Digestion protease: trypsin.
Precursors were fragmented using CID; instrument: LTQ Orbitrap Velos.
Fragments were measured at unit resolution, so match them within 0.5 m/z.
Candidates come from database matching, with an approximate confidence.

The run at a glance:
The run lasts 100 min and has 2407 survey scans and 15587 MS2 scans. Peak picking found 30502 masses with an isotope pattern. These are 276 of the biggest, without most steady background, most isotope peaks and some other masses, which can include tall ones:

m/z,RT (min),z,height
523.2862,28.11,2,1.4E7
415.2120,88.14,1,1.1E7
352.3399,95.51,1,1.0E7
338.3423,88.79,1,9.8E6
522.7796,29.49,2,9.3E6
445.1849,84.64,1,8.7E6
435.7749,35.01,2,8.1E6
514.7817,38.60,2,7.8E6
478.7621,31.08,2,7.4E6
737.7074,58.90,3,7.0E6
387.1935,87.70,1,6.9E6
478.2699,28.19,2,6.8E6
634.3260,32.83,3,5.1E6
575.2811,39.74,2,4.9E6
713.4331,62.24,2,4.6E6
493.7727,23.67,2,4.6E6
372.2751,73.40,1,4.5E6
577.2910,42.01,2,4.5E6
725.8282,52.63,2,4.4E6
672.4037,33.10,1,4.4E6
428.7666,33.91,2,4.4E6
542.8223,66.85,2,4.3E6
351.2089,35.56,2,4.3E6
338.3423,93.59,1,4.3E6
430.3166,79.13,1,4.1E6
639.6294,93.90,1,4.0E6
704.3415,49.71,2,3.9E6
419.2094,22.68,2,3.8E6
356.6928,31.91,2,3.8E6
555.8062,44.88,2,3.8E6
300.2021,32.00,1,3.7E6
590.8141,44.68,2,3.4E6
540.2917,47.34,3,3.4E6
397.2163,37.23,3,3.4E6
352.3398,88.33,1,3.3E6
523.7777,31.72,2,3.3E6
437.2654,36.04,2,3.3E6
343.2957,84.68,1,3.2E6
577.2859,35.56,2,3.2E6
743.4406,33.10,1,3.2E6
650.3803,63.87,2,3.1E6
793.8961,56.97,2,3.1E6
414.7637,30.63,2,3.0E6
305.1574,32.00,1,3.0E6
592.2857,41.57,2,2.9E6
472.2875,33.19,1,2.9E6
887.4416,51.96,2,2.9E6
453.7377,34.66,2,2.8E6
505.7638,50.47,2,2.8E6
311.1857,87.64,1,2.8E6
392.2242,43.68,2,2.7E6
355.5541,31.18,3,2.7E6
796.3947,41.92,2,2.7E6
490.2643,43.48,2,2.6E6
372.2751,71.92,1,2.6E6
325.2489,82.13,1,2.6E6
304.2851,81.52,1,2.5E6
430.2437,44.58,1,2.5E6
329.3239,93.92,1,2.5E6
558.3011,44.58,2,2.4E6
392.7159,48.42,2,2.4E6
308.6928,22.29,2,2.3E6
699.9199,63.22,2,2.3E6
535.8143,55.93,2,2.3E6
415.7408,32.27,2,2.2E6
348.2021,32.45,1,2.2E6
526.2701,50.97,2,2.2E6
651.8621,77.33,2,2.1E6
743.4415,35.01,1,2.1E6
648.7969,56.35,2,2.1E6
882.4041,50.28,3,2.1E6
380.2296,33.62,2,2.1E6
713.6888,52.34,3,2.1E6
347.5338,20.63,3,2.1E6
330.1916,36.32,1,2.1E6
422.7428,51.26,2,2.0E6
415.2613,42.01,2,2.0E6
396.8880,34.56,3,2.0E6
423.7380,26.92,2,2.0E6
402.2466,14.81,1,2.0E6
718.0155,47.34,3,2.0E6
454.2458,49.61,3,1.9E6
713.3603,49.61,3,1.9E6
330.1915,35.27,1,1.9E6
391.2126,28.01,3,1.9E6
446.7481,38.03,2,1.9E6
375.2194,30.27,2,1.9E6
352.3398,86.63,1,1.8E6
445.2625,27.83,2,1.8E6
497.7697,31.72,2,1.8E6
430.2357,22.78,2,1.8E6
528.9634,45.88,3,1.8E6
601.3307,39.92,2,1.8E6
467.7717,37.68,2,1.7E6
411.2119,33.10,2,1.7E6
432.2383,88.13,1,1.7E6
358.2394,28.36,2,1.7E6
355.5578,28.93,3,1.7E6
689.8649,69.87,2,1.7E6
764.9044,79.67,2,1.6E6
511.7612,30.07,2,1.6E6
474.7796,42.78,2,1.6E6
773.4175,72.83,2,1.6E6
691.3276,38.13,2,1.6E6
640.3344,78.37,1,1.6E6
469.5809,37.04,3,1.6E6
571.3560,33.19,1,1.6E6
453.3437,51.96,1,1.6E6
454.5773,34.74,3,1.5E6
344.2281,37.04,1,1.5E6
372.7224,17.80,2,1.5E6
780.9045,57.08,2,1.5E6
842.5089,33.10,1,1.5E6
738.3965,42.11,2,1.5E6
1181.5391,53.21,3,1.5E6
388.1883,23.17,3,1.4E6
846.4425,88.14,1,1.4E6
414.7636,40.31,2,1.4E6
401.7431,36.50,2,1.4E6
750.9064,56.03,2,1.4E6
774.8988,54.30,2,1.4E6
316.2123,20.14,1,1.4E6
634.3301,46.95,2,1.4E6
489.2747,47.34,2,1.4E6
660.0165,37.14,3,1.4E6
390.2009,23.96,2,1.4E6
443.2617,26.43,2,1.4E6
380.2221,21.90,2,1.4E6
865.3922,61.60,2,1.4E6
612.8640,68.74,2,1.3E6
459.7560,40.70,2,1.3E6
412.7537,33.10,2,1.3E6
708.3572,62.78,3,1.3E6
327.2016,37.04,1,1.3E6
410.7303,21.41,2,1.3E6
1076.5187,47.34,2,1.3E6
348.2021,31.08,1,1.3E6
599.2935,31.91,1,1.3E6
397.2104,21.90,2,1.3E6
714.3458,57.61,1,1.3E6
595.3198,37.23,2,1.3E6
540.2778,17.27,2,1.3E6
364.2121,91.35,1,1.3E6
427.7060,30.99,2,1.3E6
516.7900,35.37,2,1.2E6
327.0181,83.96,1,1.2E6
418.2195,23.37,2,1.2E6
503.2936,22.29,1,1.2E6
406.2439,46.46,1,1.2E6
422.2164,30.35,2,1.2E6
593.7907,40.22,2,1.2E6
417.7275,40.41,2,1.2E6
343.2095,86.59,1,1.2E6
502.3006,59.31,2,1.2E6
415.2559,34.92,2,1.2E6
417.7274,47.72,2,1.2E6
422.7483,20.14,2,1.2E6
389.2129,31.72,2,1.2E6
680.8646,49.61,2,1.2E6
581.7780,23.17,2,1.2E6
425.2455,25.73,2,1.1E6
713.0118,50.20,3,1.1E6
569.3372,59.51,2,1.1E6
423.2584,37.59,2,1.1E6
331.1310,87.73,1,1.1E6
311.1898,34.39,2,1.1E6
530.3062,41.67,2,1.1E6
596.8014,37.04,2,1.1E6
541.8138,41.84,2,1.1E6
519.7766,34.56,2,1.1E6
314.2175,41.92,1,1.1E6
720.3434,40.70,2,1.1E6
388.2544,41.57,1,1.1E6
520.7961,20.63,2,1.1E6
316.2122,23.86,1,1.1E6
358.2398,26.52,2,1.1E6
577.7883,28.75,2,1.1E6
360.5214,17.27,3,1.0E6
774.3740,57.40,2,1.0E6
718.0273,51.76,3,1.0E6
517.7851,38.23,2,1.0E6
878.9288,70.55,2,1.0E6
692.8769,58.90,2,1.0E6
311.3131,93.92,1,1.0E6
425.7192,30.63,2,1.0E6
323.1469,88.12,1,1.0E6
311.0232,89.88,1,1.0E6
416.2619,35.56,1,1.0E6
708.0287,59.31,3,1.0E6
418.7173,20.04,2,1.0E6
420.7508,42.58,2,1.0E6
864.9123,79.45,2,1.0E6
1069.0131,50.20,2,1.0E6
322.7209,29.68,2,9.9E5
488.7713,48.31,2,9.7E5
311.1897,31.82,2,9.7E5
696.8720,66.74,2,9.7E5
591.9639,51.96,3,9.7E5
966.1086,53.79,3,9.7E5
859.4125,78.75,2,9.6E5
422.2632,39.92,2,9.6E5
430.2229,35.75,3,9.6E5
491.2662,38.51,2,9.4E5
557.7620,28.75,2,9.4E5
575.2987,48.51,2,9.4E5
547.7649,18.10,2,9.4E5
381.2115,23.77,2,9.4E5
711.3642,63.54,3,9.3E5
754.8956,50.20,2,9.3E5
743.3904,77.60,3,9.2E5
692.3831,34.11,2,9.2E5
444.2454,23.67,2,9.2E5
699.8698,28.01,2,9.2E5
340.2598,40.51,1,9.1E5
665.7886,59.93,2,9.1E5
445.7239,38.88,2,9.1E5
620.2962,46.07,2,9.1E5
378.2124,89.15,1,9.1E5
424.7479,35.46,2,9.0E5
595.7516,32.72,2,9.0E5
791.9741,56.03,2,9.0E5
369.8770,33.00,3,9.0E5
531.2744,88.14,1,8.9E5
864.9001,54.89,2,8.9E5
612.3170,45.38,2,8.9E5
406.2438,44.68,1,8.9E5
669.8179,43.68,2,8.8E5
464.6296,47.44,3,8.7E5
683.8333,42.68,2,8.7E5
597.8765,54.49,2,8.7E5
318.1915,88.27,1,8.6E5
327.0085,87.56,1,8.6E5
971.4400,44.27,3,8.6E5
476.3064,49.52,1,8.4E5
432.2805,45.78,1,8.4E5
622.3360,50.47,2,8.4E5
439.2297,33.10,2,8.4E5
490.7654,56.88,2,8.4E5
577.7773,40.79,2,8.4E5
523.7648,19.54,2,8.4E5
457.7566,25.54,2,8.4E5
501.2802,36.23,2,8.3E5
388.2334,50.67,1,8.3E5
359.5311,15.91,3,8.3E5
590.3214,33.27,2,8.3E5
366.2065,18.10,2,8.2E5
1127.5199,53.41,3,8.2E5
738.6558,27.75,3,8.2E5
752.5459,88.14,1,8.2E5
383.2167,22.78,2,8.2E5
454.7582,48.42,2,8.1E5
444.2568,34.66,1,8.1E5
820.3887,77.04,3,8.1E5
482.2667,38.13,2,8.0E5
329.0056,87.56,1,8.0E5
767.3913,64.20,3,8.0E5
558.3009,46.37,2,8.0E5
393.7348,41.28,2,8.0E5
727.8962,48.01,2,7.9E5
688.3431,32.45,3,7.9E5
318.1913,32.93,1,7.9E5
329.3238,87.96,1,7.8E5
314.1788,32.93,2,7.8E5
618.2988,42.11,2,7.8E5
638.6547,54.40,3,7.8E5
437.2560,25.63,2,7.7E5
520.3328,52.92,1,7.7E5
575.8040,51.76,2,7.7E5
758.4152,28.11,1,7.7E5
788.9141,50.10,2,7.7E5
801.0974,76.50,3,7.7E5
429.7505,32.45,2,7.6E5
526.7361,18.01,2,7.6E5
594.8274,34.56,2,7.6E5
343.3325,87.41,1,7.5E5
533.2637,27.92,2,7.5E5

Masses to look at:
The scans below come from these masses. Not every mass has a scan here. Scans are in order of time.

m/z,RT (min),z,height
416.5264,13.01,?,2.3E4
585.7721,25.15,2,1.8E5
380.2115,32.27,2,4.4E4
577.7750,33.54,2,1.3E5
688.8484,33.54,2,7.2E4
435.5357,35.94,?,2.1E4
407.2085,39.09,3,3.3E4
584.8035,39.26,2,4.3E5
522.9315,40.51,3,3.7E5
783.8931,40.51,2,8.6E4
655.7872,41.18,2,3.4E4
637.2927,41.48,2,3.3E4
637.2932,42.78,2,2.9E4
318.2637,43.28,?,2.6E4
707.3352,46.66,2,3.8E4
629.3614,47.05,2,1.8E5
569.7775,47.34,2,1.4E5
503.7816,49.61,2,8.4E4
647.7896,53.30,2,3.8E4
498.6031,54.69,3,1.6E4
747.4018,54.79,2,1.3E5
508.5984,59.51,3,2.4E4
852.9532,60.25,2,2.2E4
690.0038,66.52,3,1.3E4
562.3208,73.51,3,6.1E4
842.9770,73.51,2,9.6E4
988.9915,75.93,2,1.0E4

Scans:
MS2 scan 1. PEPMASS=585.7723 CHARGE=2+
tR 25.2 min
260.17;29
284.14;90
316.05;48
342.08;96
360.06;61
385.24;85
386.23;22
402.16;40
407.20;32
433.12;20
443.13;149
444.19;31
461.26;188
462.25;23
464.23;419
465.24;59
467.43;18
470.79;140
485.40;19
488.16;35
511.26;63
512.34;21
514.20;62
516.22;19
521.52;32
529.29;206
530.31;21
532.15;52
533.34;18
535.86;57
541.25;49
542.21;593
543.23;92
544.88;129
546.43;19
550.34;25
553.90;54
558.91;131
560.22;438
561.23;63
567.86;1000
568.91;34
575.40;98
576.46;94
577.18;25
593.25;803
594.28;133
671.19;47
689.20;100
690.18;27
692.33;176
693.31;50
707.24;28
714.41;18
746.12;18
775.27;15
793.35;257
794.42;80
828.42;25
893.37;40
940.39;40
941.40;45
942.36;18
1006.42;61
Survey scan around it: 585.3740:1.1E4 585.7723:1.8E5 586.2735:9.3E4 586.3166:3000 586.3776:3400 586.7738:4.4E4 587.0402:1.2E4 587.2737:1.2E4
Labelled peaks: y2 +IK = 260.17, y3 +M[Oxidation] = 407.20, y4 +G = 464.23, y5 +E = 593.25, y6 +V = 692.33, y7 +T = 793.35, y8 +M[Oxidation] = 940.39, y8^2+ = 470.79, b6 = 707.24, y5-H2O = 575.40, b3-H2O = 360.06, b4-H2O = 461.26, b5-H2O = 560.22, b6-H2O = 689.20, b8-H2O = 893.37, b9-H2O = 1006.42, b4-H2O iso1 = 462.25, y4 iso1 = 465.24, b5-H2O iso1 = 561.23, y5 iso1 = 594.28, b6-H2O iso1 = 690.18, y6 iso1 = 693.31, y7 iso1 = 794.42
Candidates, best first: {"ETM[Oxidation]TVEGM[Oxidation]IK": 0.99}

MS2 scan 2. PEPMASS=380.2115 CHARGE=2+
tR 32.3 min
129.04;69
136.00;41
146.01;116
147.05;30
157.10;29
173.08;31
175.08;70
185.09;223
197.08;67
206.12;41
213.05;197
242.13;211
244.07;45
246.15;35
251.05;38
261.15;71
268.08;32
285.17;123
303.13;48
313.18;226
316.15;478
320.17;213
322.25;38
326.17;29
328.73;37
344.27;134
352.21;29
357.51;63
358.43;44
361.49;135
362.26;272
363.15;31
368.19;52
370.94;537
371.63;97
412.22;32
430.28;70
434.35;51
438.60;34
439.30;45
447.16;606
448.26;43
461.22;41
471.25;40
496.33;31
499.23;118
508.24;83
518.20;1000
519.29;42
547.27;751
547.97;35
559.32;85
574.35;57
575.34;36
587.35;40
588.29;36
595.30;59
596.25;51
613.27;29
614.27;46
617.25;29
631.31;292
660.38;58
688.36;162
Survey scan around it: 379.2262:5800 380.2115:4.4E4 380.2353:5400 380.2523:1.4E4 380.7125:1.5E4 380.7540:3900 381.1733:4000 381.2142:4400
Labelled peaks: y1 +K = 147.05, y2 +N = 261.15, y3 +W = 447.16, y4 +A = 518.20, y5 +L = 631.31, y5^2+ = 316.15, y6 +G = 688.36, b3 +AGL = 242.13, b4 +A = 313.18, b5 +W = 499.23, b6 +N = 613.27, y2-NH3 = 244.07, y5-NH3 = 614.27, b6-H2O = 595.30, a4 = 285.17, p-H2O^2+ = 370.94, y3 iso1 = 448.26, y4 iso1 = 519.29
Candidates, best first: {"AGLAWNK": 0.95}

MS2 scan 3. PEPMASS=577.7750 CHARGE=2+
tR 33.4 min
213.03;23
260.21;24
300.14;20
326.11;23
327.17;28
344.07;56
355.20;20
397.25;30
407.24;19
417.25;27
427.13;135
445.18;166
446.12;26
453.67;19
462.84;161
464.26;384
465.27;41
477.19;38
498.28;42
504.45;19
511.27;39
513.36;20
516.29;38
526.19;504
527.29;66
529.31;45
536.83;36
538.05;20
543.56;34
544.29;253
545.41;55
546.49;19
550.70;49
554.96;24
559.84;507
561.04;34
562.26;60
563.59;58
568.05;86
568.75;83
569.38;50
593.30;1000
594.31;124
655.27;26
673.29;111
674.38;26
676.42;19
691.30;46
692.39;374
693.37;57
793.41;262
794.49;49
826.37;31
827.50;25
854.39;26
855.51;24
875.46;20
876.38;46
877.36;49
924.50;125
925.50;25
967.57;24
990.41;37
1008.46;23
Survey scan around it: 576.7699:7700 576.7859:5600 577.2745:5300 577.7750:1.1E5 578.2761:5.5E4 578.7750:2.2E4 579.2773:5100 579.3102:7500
Against scan 1, the neutral mass is about 15.99 Da lighter. The peaks in common include that scan's y2, y3, y4, y5, y6 and y7. Moved by the same mass, divided by the ion's charge: scan 1's b6 to 691.30, y8 to 924.50, y8^2+ to 462.84.
Labelled peaks: y2 +IK = 260.21, y3 +M[Oxidation] = 407.24, y4 +G = 464.26, y5 +E = 593.30, y6 +V = 692.39, y7 +T = 793.41, y7^2+ = 397.25, y8 +M = 924.50, y8^2+ = 462.84, y9^2+ +T = 513.36, b5 = 562.26, b6 +E = 691.30, b2-H2O = 213.03, b3-H2O = 344.07, b4-H2O = 445.18, b5-H2O = 544.29, b6-H2O = 673.29, b8-H2O = 877.36, b9-H2O = 990.41, p-H2O^2+ = 568.75, b4-H2O iso1 = 446.12, y4 iso1 = 465.27, b5-H2O iso1 = 545.41, y5 iso1 = 594.31, y6 iso1 = 693.37, y7 iso1 = 794.49, y8 iso1 = 925.50
Candidates, best first: {"ETMTVEGM[Oxidation]IK": 0.99}

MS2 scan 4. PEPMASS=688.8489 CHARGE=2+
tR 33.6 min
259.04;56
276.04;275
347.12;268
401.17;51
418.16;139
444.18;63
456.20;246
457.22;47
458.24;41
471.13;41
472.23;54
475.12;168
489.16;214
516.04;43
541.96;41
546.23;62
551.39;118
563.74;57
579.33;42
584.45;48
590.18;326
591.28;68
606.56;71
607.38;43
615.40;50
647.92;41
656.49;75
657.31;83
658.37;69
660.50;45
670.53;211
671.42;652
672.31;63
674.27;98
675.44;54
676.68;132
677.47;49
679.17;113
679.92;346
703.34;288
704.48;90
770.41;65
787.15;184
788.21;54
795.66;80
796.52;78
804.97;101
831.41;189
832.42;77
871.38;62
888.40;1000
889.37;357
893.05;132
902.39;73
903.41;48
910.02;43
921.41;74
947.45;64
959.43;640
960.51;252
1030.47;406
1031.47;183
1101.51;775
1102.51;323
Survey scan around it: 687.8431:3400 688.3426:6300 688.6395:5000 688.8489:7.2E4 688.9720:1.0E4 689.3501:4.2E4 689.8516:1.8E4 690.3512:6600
Labelled peaks: y4 = 475.12, y5 +D = 590.18, y6 +L = 703.34, y7 +Q = 831.41, y8 +G = 888.40, y9 +A = 959.43, y10 +A = 1030.47, y11 +A = 1101.51, y11^2+ = 551.39, y12^2+ +Q = 615.40, b2 +FQ = 276.04, b4 +AA = 418.16, b5 +A = 489.16, b6 +G = 546.23, b7 +Q = 674.27, b9 +LD = 902.39, y8-NH3 = 871.38, b2-NH3 = 259.04, b4-NH3 = 401.17, b5-H2O = 471.13, b5-NH3 = 472.23, b7-NH3 = 657.31, b8-NH3 = 770.41, b3 or y3 = 347.12, p-H2O^2+ = 679.92, y5 iso1 = 591.28, b7 iso1 = 675.44, y6 iso1 = 704.48, y7 iso1 = 832.42, y8 iso1 = 889.37, b9 iso1 = 903.41, y9 iso1 = 960.51, y10 iso1 = 1031.47, y11 iso1 = 1102.51
Candidates, best first: {"FQAAAGQLDQTAR": 0.99}

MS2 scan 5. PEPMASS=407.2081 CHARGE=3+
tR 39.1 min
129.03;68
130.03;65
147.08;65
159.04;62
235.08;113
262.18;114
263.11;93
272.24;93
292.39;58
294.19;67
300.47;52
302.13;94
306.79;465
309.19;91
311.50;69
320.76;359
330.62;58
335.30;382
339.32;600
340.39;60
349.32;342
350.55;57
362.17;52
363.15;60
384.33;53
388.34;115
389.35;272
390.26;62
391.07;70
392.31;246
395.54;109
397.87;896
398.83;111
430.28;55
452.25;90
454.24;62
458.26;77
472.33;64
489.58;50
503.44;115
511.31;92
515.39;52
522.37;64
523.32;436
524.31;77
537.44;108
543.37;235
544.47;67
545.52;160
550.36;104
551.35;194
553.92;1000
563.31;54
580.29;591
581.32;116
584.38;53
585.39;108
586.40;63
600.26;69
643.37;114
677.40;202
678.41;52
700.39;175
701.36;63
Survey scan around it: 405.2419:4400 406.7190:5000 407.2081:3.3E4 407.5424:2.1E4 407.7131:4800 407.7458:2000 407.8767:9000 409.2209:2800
Labelled peaks: y1 +K = 147.08, y2 +D = 262.18, y4 +NF = 523.32, y5 +G = 580.29, y6 +P = 677.40, y6^2+ = 339.32, y9^2+ +KDW = 553.92, b4 = 543.37, b4^2+ = 272.24, b5^2+ +P = 320.76, b6^2+ +G = 349.32, b9^2+ +NFD = 537.44, y5-NH3 = 563.31, a4 = 515.39, y4 iso1 = 524.31, b4 iso1 = 544.47, y5 iso1 = 581.32, y6 iso1 = 678.41
Candidates, best first: {"IKDWPGNFDK": 0.99}

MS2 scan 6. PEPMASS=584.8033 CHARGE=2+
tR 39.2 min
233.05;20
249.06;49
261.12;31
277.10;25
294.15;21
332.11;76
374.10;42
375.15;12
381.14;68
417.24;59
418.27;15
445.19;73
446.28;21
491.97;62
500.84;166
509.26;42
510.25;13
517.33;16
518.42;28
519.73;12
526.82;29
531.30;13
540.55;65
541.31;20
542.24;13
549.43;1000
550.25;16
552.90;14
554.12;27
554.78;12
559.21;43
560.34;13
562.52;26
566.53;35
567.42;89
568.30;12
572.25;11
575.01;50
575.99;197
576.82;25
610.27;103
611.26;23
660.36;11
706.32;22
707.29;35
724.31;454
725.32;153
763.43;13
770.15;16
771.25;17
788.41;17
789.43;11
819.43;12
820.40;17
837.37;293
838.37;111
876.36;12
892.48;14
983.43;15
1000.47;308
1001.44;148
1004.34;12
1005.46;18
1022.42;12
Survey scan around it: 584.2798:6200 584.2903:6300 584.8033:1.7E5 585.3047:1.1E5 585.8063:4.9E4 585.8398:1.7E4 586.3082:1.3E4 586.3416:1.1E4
Labelled peaks: y2 +FK = 294.15, y3 +S = 381.14, y5 +AG = 509.26, y6 +T = 610.27, y7 +N = 724.31, y8 +L = 837.37, b3 +MSI = 332.11, b4 +L = 445.19, b5 +N = 559.21, y2-NH3 = 277.10, y7-H2O = 706.32, y7-NH3 = 707.29, a4 = 417.24, p-H2O^2+ = 575.99, b4 iso1 = 446.28, y5 iso1 = 510.25, b5 iso1 = 560.34, y6 iso1 = 611.26, y7 iso1 = 725.32, y8 iso1 = 838.37
Candidates, best first: {"MSILNTAGSFK": 0.95}

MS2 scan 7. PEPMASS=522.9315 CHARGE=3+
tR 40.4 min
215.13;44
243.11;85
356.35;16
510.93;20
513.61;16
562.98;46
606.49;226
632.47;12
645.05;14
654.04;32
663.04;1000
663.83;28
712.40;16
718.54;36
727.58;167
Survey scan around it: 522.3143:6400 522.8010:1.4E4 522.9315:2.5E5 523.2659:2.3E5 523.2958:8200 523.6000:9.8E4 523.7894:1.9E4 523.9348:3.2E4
Labelled peaks: y6 = 712.40, y10^2+ = 562.98, y11^2+ +S = 606.49, y12^2+ +I = 663.04, y13^2+ +E = 727.58, b2 +IE = 243.11, b3 +I = 356.35, y12-H2O^2+ = 654.04, a2 = 215.13
Candidates, best first: {"IEISSTSHPFYTGK": 0.90}

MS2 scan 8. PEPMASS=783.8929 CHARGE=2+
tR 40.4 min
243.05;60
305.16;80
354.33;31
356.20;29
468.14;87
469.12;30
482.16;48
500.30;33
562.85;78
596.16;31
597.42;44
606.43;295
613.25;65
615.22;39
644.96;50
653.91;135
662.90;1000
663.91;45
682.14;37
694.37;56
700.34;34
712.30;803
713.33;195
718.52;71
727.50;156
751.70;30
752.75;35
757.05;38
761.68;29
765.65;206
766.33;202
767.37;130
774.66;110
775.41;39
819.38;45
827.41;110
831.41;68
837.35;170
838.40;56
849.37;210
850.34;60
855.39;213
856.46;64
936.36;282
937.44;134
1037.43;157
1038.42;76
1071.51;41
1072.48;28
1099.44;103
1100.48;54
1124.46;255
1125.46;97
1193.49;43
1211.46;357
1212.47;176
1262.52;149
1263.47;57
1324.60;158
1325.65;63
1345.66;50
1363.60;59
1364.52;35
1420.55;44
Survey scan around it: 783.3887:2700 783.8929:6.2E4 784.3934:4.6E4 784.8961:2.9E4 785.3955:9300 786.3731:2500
Same neutral mass as scan 7, in a different charge state and at about the same time. Shared peaks include that scan's b2, b3, y6, y10^2+, y11^2+, y12^2+ and y13^2+.
Labelled peaks: y3 +TGK = 305.16, y4 +Y = 468.14, y5 +F = 615.22, y6 +P = 712.30, y7 +H = 849.37, y8 +S = 936.36, y9 +T = 1037.43, y10 +S = 1124.46, y10^2+ = 562.85, y11 +S = 1211.46, y11^2+ = 606.43, y12 +I = 1324.60, y12^2+ = 662.90, y13^2+ +E = 727.50, b2 +IE = 243.05, b3 +I = 356.20, b8 = 855.39, b10 +PF = 1099.44, b11 +Y = 1262.52, b12 +T = 1363.60, b13 +G = 1420.55, y6-H2O = 694.37, y7-H2O = 831.41, y11-H2O = 1193.49, y12-H2O^2+ = 653.91, b6-H2O = 613.25, b7-H2O = 700.34, b8-H2O = 837.35, b12-H2O = 1345.66, a10 = 1071.51, p-H2O^2+ = 774.66, y4 iso1 = 469.12, y6 iso1 = 713.33, b8-H2O iso1 = 838.40, y7 iso1 = 850.34, b8 iso1 = 856.46, y8 iso1 = 937.44, y9 iso1 = 1038.42, b10 iso1 = 1100.48, y10 iso1 = 1125.46, y11 iso1 = 1212.47, b11 iso1 = 1263.47, y12 iso1 = 1325.65, b12 iso1 = 1364.52
Candidates, best first: {"IEISSTSHPFYTGK": 0.99}

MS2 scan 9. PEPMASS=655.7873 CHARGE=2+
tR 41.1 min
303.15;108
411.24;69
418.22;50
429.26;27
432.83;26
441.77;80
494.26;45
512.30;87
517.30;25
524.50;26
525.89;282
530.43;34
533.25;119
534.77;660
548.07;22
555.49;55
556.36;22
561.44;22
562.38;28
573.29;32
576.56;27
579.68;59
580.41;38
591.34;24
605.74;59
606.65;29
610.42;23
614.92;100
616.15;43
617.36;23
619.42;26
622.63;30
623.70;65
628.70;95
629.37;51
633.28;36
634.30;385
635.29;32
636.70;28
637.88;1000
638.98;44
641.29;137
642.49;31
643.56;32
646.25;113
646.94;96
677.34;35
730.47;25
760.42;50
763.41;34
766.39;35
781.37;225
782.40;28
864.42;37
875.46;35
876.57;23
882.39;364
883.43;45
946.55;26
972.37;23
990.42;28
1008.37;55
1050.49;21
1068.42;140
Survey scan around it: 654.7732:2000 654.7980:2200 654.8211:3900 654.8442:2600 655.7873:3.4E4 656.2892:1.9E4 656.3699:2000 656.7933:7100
Labelled peaks: y2 +QR = 303.15, y3 +D = 418.22, y4 +D = 533.25, y5 +T = 634.30, y6 +M[Oxidation] = 781.37, y7 +T = 882.39, y7^2+ = 441.77, y8 +W = 1068.42, y8^2+ = 534.77, b3 +EIW = 429.26, b5 +TM[Oxidation] = 677.34, b8 +TDD = 1008.37, y6-H2O = 763.41, y7-H2O = 864.42, y8-H2O = 1050.49, y8-H2O^2+ = 525.89, b3-H2O = 411.24, b4-H2O = 512.30, b6-H2O = 760.42, b7-H2O = 875.46, b8-H2O = 990.42, p-H2O^2+ = 646.94, y5 iso1 = 635.29, y6 iso1 = 782.40, b7-H2O iso1 = 876.57, y7 iso1 = 883.43
Candidates, best first: {"EIWTM[Oxidation]TDDQR": 0.99}

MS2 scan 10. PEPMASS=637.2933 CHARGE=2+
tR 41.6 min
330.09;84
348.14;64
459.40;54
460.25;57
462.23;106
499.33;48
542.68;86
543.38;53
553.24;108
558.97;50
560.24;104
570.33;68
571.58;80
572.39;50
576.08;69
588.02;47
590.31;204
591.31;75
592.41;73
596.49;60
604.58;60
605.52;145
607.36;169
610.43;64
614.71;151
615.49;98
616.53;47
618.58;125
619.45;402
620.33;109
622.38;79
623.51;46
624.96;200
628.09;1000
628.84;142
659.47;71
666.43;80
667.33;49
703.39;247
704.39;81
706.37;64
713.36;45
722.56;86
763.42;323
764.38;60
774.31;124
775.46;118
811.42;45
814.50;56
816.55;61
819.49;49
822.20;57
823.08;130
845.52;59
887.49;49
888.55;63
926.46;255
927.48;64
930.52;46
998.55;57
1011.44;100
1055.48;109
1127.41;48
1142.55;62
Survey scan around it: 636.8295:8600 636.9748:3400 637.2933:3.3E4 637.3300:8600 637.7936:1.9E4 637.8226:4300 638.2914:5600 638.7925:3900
Labelled peaks: y4 = 460.25, y5 +M[Oxidation] = 607.36, y6 +V = 706.37, y7 +G = 763.42, y8 +Y = 926.46, y9 +E = 1055.48, y10 +S = 1142.55, b3 +MSE = 348.14, b7 = 814.50, b9 +LA = 998.55, b10 +E = 1127.41, y5-NH3 = 590.31, b3-H2O or y3-NH3 = 330.09, p-H2O^2+ = 628.09, y5-NH3 iso1 = 591.31, y7 iso1 = 764.38
Candidates, best first: {"MSEYGVM[Oxidation]LAEK": 0.99}

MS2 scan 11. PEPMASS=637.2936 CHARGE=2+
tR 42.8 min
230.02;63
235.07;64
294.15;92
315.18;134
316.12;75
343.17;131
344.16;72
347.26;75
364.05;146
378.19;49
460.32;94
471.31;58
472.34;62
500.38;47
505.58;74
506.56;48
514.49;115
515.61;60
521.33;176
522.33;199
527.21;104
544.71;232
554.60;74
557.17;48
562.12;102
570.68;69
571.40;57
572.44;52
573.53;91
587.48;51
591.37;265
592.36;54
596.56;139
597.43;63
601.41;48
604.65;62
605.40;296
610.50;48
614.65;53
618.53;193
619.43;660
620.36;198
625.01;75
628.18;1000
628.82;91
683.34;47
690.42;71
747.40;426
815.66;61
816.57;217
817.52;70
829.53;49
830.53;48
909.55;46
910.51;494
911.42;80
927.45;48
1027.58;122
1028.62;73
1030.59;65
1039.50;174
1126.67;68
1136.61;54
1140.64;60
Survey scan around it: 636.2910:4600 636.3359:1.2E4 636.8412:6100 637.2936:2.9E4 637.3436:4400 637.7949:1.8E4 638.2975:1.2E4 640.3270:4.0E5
Labelled peaks: y3 +AEK = 347.26, y4 +L = 460.32, y5 +M = 591.37, y6 +V = 690.42, y7 +G = 747.40, y8 +Y = 910.51, y9 +E = 1039.50, y10 +S = 1126.67, b2 +M[Oxidation]S = 235.07, b3 +E = 364.05, b4 +Y = 527.21, b6 +GV = 683.34, b8 +ML = 927.45, b8-H2O = 909.55, p-H2O^2+ = 628.18, y5 iso1 = 592.36, y8 iso1 = 911.42
Candidates, best first: {"M[Oxidation]SEYGVMLAEK": 0.99}

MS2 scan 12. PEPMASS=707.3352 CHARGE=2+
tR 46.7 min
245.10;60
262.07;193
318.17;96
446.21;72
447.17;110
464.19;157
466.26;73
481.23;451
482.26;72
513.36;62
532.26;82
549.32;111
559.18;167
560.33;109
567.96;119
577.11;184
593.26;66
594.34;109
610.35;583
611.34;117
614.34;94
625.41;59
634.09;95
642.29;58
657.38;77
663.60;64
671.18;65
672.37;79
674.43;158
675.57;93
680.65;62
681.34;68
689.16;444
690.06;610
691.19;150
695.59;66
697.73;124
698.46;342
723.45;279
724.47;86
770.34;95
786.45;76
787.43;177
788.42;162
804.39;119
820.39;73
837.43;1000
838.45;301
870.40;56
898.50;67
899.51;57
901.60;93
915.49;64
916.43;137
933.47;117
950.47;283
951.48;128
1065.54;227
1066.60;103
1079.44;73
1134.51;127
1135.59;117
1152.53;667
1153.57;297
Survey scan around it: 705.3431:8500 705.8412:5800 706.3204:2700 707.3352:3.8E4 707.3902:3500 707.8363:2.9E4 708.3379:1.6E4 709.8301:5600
Labelled peaks: y3 +NGK = 318.17, y4 +Y = 481.23, y5 +E = 610.35, y6 +L = 723.45, y7 +N = 837.43, y8 +I = 950.47, y9 +D = 1065.54, y10 +S = 1152.53, y11^2+ +N = 634.09, b2 +FN = 262.07, b4 +SD = 464.19, b7 +INL = 804.39, b8 +E = 933.47, y5-NH3 = 593.26, y7-NH3 = 820.39, y10-H2O = 1134.51, y10-H2O^2+ = 567.96, b2-NH3 = 245.10, b4-H2O = 446.21, b4-NH3 = 447.17, b5-H2O = 559.18, b7-H2O = 786.45, b7-NH3 = 787.43, b8-H2O = 915.49, b8-NH3 = 916.43, b9-NH3 = 1079.44, a5 = 549.32, b5 or y10^2+ = 577.11, p-H2O^2+ = 698.46, y4 iso1 = 482.26, y5 iso1 = 611.34, y6 iso1 = 724.47, y7 iso1 = 838.45, y8 iso1 = 951.48, y9 iso1 = 1066.60, y10 iso1 = 1153.57
Candidates, best first: {"FNSDINLEYNGK": 0.99}

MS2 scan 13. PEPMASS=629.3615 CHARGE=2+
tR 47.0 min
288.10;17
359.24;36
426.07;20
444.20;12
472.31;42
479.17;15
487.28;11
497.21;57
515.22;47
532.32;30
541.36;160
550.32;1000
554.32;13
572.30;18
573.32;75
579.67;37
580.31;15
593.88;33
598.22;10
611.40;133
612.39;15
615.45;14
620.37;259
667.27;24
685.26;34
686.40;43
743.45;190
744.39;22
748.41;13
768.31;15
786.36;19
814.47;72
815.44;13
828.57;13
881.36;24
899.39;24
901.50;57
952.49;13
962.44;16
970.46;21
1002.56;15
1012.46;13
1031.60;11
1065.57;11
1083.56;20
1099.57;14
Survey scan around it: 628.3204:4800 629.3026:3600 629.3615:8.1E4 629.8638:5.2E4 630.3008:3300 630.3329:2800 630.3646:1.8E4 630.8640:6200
Labelled peaks: y3 +AIR = 359.24, y4 +L = 472.31, y5 +T = 573.32, y6 +L = 686.40, y7 +G = 743.45, y8 +A = 814.47, y9 +S = 901.50, y11^2+ +PT = 550.32, y12^2+ +S = 593.88, b6 = 515.22, b8 +GL = 685.26, b9 +T = 786.36, b10 +L = 899.39, b11 +A = 970.46, b12 +I = 1083.56, y11-H2O^2+ = 541.36, b6-H2O = 497.21, b8-H2O = 667.27, b10-H2O = 881.36, p-H2O^2+ = 620.37, y7 iso1 = 744.39, y8 iso1 = 815.44
Candidates, best first: {"ASPTSAGLTLAIR": 0.99}

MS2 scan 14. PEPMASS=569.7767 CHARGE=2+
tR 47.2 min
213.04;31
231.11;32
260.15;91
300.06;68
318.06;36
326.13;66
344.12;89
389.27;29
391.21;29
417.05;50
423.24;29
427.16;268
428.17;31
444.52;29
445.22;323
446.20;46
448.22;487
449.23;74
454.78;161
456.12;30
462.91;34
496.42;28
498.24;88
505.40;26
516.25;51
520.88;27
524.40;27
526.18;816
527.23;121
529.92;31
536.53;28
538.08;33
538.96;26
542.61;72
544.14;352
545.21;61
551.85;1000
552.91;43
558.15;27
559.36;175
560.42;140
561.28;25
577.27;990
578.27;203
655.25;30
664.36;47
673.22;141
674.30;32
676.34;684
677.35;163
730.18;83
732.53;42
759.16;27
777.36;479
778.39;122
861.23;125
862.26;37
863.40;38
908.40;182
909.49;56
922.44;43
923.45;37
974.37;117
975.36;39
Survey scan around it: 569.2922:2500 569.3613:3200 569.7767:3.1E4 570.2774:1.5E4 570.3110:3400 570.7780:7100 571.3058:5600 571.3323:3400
Compared with scan 3, the neutral mass is about 16.00 Da lighter. Shared peaks include that scan's y2. Moved by the same mass: that scan's y3 to 391.21, y4 to 448.22, y5 to 577.27, y6 to 676.34, y7 to 777.36.
Labelled peaks: y2 +IK = 260.15, y3 +M = 391.21, y4 +G = 448.22, y5 +E = 577.27, y6 +V = 676.34, y7 +T = 777.36, y7^2+ = 389.27, y8 +M = 908.40, y8^2+ = 454.78, b2 +ET = 231.11, b2-H2O = 213.04, b3-H2O = 344.12, b4-H2O = 445.22, b5-H2O = 544.14, b6-H2O = 673.22, b7-H2O = 730.18, b8-H2O = 861.23, b9-H2O = 974.37, b4-H2O iso1 = 446.20, y4 iso1 = 449.23, b5-H2O iso1 = 545.21, y5 iso1 = 578.27, b6-H2O iso1 = 674.30, y6 iso1 = 677.35, y7 iso1 = 778.39, b8-H2O iso1 = 862.26, y8 iso1 = 909.49, b9-H2O iso1 = 975.36
Candidates, best first: {"ETMTVEGMIK": 0.99}

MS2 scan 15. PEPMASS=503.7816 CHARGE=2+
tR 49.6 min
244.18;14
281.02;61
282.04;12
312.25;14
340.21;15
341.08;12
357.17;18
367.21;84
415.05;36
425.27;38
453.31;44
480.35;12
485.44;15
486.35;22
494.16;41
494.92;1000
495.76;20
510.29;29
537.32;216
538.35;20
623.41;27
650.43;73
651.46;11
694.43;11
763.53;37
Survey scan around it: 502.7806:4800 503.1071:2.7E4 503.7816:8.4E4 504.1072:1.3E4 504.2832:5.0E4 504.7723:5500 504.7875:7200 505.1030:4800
Labelled peaks: y3 +GYK = 367.21, y5 +GL = 537.32, y6 +I = 650.43, y7 +I = 763.53, b2 +QD = 244.18, b3-NH3 = 340.21, b4-NH3 = 453.31, b5-NH3 = 510.29, b6-NH3 = 623.41, p-H2O^2+ = 494.92, y5 iso1 = 538.35, y6 iso1 = 651.46
Candidates, best first: {"QDIIGLGYK": 0.99}

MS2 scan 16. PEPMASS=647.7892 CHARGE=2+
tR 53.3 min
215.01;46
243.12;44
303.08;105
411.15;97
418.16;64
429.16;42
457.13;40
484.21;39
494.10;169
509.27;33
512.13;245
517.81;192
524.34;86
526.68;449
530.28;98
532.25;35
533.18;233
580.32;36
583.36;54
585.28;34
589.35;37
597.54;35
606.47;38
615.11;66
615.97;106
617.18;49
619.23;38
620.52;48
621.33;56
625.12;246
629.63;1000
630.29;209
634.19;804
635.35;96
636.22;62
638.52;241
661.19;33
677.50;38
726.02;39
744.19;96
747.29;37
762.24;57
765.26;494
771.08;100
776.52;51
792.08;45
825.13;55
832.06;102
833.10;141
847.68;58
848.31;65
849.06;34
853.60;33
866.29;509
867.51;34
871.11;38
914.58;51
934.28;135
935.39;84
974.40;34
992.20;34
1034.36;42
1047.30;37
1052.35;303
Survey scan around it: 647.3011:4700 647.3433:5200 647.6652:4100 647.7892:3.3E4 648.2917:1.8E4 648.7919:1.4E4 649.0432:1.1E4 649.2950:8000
Compared with scan 9, this peptide measures about 16.00 Da lighter. Shared peaks include scan 9's b3, y2, y3, y4 and y5. Moved by the same mass: scan 9's b5 to 661.19, b8 to 992.20, y6 to 765.26, y7 to 866.29, y8 to 1052.35.
Labelled peaks: y2 +QR = 303.08, y3 +D = 418.16, y4 +D = 533.18, y5 +T = 634.19, y6 +M = 765.26, y7 +T = 866.29, y8 +W = 1052.35, y8^2+ = 526.68, b2 +EI = 243.12, b3 +W = 429.16, b4 +T = 530.28, b5 +M = 661.19, b6 +T = 762.24, b8 +DD = 992.20, y6-H2O = 747.29, y7-H2O = 848.31, y8-H2O = 1034.36, y8-H2O^2+ = 517.81, b3-H2O = 411.15, b4-H2O = 512.13, b6-H2O = 744.19, b8-H2O = 974.40, a2 = 215.01, p-H2O^2+ = 638.52, y5 iso1 = 635.35
Candidates, best first: {"EIWTMTDDQR": 0.99}

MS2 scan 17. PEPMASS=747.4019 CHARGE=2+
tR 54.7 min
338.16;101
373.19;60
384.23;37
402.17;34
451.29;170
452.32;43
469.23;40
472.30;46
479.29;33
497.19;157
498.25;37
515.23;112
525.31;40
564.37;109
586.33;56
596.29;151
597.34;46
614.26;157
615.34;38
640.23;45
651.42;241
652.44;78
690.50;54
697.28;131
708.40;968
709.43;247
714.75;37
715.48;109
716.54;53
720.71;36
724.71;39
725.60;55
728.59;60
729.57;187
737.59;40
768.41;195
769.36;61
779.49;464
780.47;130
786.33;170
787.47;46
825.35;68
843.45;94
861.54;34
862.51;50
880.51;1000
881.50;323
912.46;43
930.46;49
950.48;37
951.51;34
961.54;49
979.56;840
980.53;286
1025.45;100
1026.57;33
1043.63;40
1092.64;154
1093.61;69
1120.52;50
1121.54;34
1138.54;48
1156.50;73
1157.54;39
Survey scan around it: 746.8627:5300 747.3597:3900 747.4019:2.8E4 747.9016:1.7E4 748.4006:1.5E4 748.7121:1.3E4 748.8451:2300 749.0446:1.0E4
Labelled peaks: y2 +YR = 338.16, y3 +I = 451.29, y4 +I = 564.37, y5 +S = 651.42, y6 +G = 708.40, y7 +A = 779.49, y8 +T = 880.51, y9 +V = 979.56, y10 +I = 1092.64, b5 = 402.17, b6 +I = 515.23, b7 +V = 614.26, b8 +T = 715.48, b9 +A = 786.33, b10 +G = 843.45, b11 +S = 930.46, b12 +I = 1043.63, y6-H2O = 690.50, y8-H2O = 862.51, y9-H2O = 961.54, b5-H2O = 384.23, b6-H2O = 497.19, b7-H2O = 596.29, b8-H2O = 697.28, b9-H2O = 768.41, b10-H2O = 825.35, b11-H2O = 912.46, b12-H2O = 1025.45, b13-H2O = 1138.54, a7 = 586.33, y3 iso1 = 452.32, b7-H2O iso1 = 597.34, b7 iso1 = 615.34, y5 iso1 = 652.44, y6 iso1 = 709.43, b8 iso1 = 716.54, b9-H2O iso1 = 769.36, y7 iso1 = 780.47, b9 iso1 = 787.47, y8 iso1 = 881.50, y9 iso1 = 980.53, b12-H2O iso1 = 1026.57, y10 iso1 = 1093.61
Candidates, best first: {"AADGSIVTAGSIIYR": 0.99}

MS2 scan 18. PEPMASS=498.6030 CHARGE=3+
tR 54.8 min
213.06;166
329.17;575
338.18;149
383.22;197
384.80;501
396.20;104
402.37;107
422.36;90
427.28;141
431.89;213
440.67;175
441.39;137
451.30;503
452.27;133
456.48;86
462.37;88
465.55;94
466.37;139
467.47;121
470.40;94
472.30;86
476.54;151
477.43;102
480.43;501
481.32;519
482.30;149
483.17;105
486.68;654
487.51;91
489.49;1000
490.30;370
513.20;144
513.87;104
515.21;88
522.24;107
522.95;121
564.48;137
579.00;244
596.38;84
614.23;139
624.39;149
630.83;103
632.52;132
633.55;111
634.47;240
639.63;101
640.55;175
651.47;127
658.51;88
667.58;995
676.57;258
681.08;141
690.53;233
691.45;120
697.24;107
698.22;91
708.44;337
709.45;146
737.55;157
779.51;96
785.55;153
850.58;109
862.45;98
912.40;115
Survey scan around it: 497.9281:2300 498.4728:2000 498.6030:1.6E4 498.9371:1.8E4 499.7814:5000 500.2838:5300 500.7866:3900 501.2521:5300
Same neutral mass as scan 17, at another charge and at about the same time. Shared peaks include scan 17's b6, b7, y2, y3, y4, y5, y6 and y7.
Labelled peaks: y2 +YR = 338.18, y3 +I = 451.30, y4 +I = 564.48, y5 +S = 651.47, y6 +G = 708.44, y7 +A = 779.51, y13^2+ = 676.57, b6 = 515.21, b7 +V = 614.23, b10^2+ +TAG = 422.36, b12^2+ +SI = 522.24, b13^2+ +I = 579.00, b9-H2O^2+ = 384.80, y3 iso1 = 452.27, y6 iso1 = 709.45
Candidates, best first: {"AADGSIVTAGSIIYR": 0.99}

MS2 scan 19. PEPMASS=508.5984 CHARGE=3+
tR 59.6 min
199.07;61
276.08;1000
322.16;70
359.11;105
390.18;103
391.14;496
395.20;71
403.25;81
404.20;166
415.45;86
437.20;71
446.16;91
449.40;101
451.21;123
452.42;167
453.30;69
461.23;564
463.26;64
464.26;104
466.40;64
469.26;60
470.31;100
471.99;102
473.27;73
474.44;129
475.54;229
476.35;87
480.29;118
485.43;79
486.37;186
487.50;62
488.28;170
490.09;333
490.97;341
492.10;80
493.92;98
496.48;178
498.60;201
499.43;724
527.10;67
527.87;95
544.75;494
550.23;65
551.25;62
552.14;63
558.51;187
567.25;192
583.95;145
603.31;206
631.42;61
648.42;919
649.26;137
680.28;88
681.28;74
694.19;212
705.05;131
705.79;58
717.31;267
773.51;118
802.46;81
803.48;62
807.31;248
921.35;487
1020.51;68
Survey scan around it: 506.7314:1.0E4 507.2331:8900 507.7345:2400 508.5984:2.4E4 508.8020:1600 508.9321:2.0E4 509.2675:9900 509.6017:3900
Labelled peaks: y2 +TR = 276.08, y3 +D = 391.14, y5 +VI = 603.31, y6 +N = 717.31, y6^2+ = 359.11, y12^3+ = 451.21, y13^2+ +G = 705.05, y13^3+ = 470.31, b5 = 480.29, b7 +DV = 694.19, b8 +L = 807.31, b8^2+ = 404.20, b9 +N = 921.35, b9^2+ = 461.23, b10 +V = 1020.51, b11^2+ +I = 567.25, b8-H2O^2+ = 395.20
Candidates, best first: {"DGAHVDVLNVIDTR": 0.99}

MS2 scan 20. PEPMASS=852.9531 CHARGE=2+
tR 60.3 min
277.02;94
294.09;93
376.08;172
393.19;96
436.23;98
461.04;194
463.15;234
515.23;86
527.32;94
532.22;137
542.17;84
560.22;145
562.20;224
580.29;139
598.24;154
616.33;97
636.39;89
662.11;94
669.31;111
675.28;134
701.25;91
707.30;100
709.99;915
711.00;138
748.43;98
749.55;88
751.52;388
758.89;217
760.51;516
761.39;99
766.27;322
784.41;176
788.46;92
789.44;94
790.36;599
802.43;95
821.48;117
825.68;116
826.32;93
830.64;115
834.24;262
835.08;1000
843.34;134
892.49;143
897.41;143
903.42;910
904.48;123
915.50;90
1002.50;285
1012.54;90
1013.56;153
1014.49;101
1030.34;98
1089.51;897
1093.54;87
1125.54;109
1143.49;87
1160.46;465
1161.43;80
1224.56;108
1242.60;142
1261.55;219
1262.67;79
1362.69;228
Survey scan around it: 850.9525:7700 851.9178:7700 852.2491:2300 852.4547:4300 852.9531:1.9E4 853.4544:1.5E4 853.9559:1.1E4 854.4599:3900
Labelled peaks: y4 = 463.15, y5 +V = 562.20, y6 +I = 675.28, y7 +D = 790.36, y8 +L = 903.42, y9 +V = 1002.50, y10 +S = 1089.51, y11 +A = 1160.46, y12 +T = 1261.55, y13 +T = 1362.69, b7 = 616.33, b9 +SV = 802.43, b10 +L = 915.50, b11 +D = 1030.34, b13 +IV = 1242.60, b7-H2O = 598.24, b9-H2O = 784.41, b10-H2O = 897.41, b11-H2O = 1012.54, b12-H2O = 1125.54, b13-H2O = 1224.56, b12 or y11-NH3 = 1143.49, y8 iso1 = 904.48, y11 iso1 = 1161.43, y12 iso1 = 1262.67
Candidates, best first: {"VATATTASVLDIVNSDK": 0.99}

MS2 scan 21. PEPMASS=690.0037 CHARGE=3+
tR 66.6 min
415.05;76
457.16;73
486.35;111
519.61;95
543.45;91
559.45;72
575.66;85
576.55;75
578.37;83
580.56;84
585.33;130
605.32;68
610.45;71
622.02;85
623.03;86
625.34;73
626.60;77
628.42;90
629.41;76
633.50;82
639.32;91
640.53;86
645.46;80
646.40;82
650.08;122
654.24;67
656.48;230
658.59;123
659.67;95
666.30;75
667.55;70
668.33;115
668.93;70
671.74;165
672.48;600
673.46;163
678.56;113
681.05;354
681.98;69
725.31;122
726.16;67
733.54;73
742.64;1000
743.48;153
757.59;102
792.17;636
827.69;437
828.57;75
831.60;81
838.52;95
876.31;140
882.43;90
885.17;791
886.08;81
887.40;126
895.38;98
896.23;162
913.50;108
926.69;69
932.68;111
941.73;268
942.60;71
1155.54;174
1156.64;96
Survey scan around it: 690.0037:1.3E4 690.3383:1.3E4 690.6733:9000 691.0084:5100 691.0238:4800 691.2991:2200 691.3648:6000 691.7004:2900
Labelled peaks: y6 = 725.31, y10 = 1155.54, y10^2+ = 578.37, y11^2+ +R = 656.48, y13^2+ +TA = 742.64, y14^2+ +V = 792.17, y15^2+ +A = 827.69, y16^2+ +D = 885.17, y17^2+ +L = 941.73, b6 = 585.33, b9 +TAR = 913.50, b9^2+ = 457.16, b12^2+ +PSF = 623.03, b13^2+ +V = 672.48, y13-H2O^2+ = 733.54, y17-H2O^2+ = 932.68, b7-H2O = 668.33, b5 or y8^2+ = 486.35, y6 iso1 = 726.16, y10 iso1 = 1156.64
Candidates, best first: {"DALDAVTARPSFVSFDDNK": 0.99}

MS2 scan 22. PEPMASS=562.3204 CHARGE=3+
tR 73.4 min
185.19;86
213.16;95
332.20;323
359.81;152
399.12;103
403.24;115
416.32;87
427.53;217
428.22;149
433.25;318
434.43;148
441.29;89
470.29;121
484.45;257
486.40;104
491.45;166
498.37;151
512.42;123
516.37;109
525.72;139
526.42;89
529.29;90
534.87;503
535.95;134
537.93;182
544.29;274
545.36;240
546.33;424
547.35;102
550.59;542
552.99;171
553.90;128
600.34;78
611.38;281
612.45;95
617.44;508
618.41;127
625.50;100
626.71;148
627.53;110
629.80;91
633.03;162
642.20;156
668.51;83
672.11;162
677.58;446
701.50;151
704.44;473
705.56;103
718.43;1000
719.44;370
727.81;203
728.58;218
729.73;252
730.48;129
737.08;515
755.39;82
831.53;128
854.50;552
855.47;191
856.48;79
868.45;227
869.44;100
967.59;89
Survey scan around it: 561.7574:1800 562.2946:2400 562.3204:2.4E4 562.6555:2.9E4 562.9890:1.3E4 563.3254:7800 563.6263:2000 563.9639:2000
Labelled peaks: y3 +GQK = 332.20, y4 +T = 433.25, y5 +I = 546.33, y6 +A = 617.44, y7 +T = 718.43, y7^2+ = 359.81, y8 +I = 831.53, y10^2+ +NE = 537.93, y12^2+ +AI = 629.80, y14^2+ +DV = 737.08, b2 +IV = 213.16, b5 +DVA = 498.37, b6 +I = 611.38, b8 +NE = 854.50, b8^2+ = 428.22, b9 +I = 967.59, b9^2+ = 484.45, b10^2+ +T = 534.87, b13^2+ +AIT = 677.58, y6-NH3 = 600.34, b13-H2O^2+ = 668.51, a2 = 185.19, a5 = 470.29, y8^2+ or y4-NH3 = 416.32, y5 iso1 = 547.35, b6 iso1 = 612.45, y6 iso1 = 618.41, y7 iso1 = 719.44, b8 iso1 = 855.47
Candidates, best first: {"IVDVAINEITAITGQK": 0.99}

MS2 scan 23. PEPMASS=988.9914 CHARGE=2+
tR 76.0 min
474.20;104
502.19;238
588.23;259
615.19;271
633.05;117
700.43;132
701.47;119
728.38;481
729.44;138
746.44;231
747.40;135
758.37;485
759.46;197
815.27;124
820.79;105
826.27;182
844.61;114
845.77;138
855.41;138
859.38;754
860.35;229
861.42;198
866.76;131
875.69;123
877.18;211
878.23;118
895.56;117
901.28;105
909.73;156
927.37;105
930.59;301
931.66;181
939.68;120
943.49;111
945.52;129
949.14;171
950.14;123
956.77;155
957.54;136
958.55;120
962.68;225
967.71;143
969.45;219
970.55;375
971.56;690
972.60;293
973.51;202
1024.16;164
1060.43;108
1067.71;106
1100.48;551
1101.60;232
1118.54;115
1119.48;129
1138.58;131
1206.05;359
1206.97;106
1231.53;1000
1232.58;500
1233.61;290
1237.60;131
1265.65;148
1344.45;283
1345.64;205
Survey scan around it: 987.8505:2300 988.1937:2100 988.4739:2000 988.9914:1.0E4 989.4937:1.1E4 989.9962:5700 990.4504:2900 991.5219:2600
Labelled peaks: y4 = 474.20, y5 +N = 588.23, y7 +GL = 758.37, y8 +T = 859.38, y9 +A = 930.59, y11 +IG = 1100.48, y12 +M = 1231.53, b6 = 633.05, b8 +IM = 877.18, b11 +IGA = 1118.54, y10-H2O = 969.45, b6-H2O = 615.19, y7 iso1 = 759.46, y8 iso1 = 860.35, b8 iso1 = 878.23, y9 iso1 = 931.66, y11 iso1 = 1101.60, y12 iso1 = 1232.58
Candidates, best first: {"EM[Oxidation]GADLIMIGATGLNAVER": 0.99}

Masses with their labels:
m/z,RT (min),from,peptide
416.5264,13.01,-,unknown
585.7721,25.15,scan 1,ETM[Oxidation]TVEGM[Oxidation]IK
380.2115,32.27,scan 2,AGLAWNK
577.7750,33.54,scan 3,ETMTVEGM[Oxidation]IK
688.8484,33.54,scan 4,FQAAAGQLDQTAR
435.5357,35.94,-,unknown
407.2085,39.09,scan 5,IKDWPGNFDK
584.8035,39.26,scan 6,MSILNTAGSFK
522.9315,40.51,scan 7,IEISSTSHPFYTGK
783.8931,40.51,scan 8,IEISSTSHPFYTGK
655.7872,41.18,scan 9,EIWTM[Oxidation]TDDQR
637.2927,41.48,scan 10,MSEYGVM[Oxidation]LAEK
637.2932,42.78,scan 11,M[Oxidation]SEYGVMLAEK
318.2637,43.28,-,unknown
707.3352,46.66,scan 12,FNSDINLEYNGK
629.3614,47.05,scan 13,ASPTSAGLTLAIR
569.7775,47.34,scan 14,ETMTVEGMIK
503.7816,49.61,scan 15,QDIIGLGYK
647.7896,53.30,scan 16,EIWTMTDDQR
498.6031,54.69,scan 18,AADGSIVTAGSIIYR
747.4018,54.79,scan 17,AADGSIVTAGSIIYR
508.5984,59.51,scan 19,DGAHVDVLNVIDTR
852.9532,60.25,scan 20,VATATTASVLDIVNSDK
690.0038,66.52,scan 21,DALDAVTARPSFVSFDDNK
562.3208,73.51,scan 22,IVDVAINEITAITGQK
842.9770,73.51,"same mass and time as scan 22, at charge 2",IVDVAINEITAITGQK
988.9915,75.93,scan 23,EM[Oxidation]GADLIMIGATGLNAVER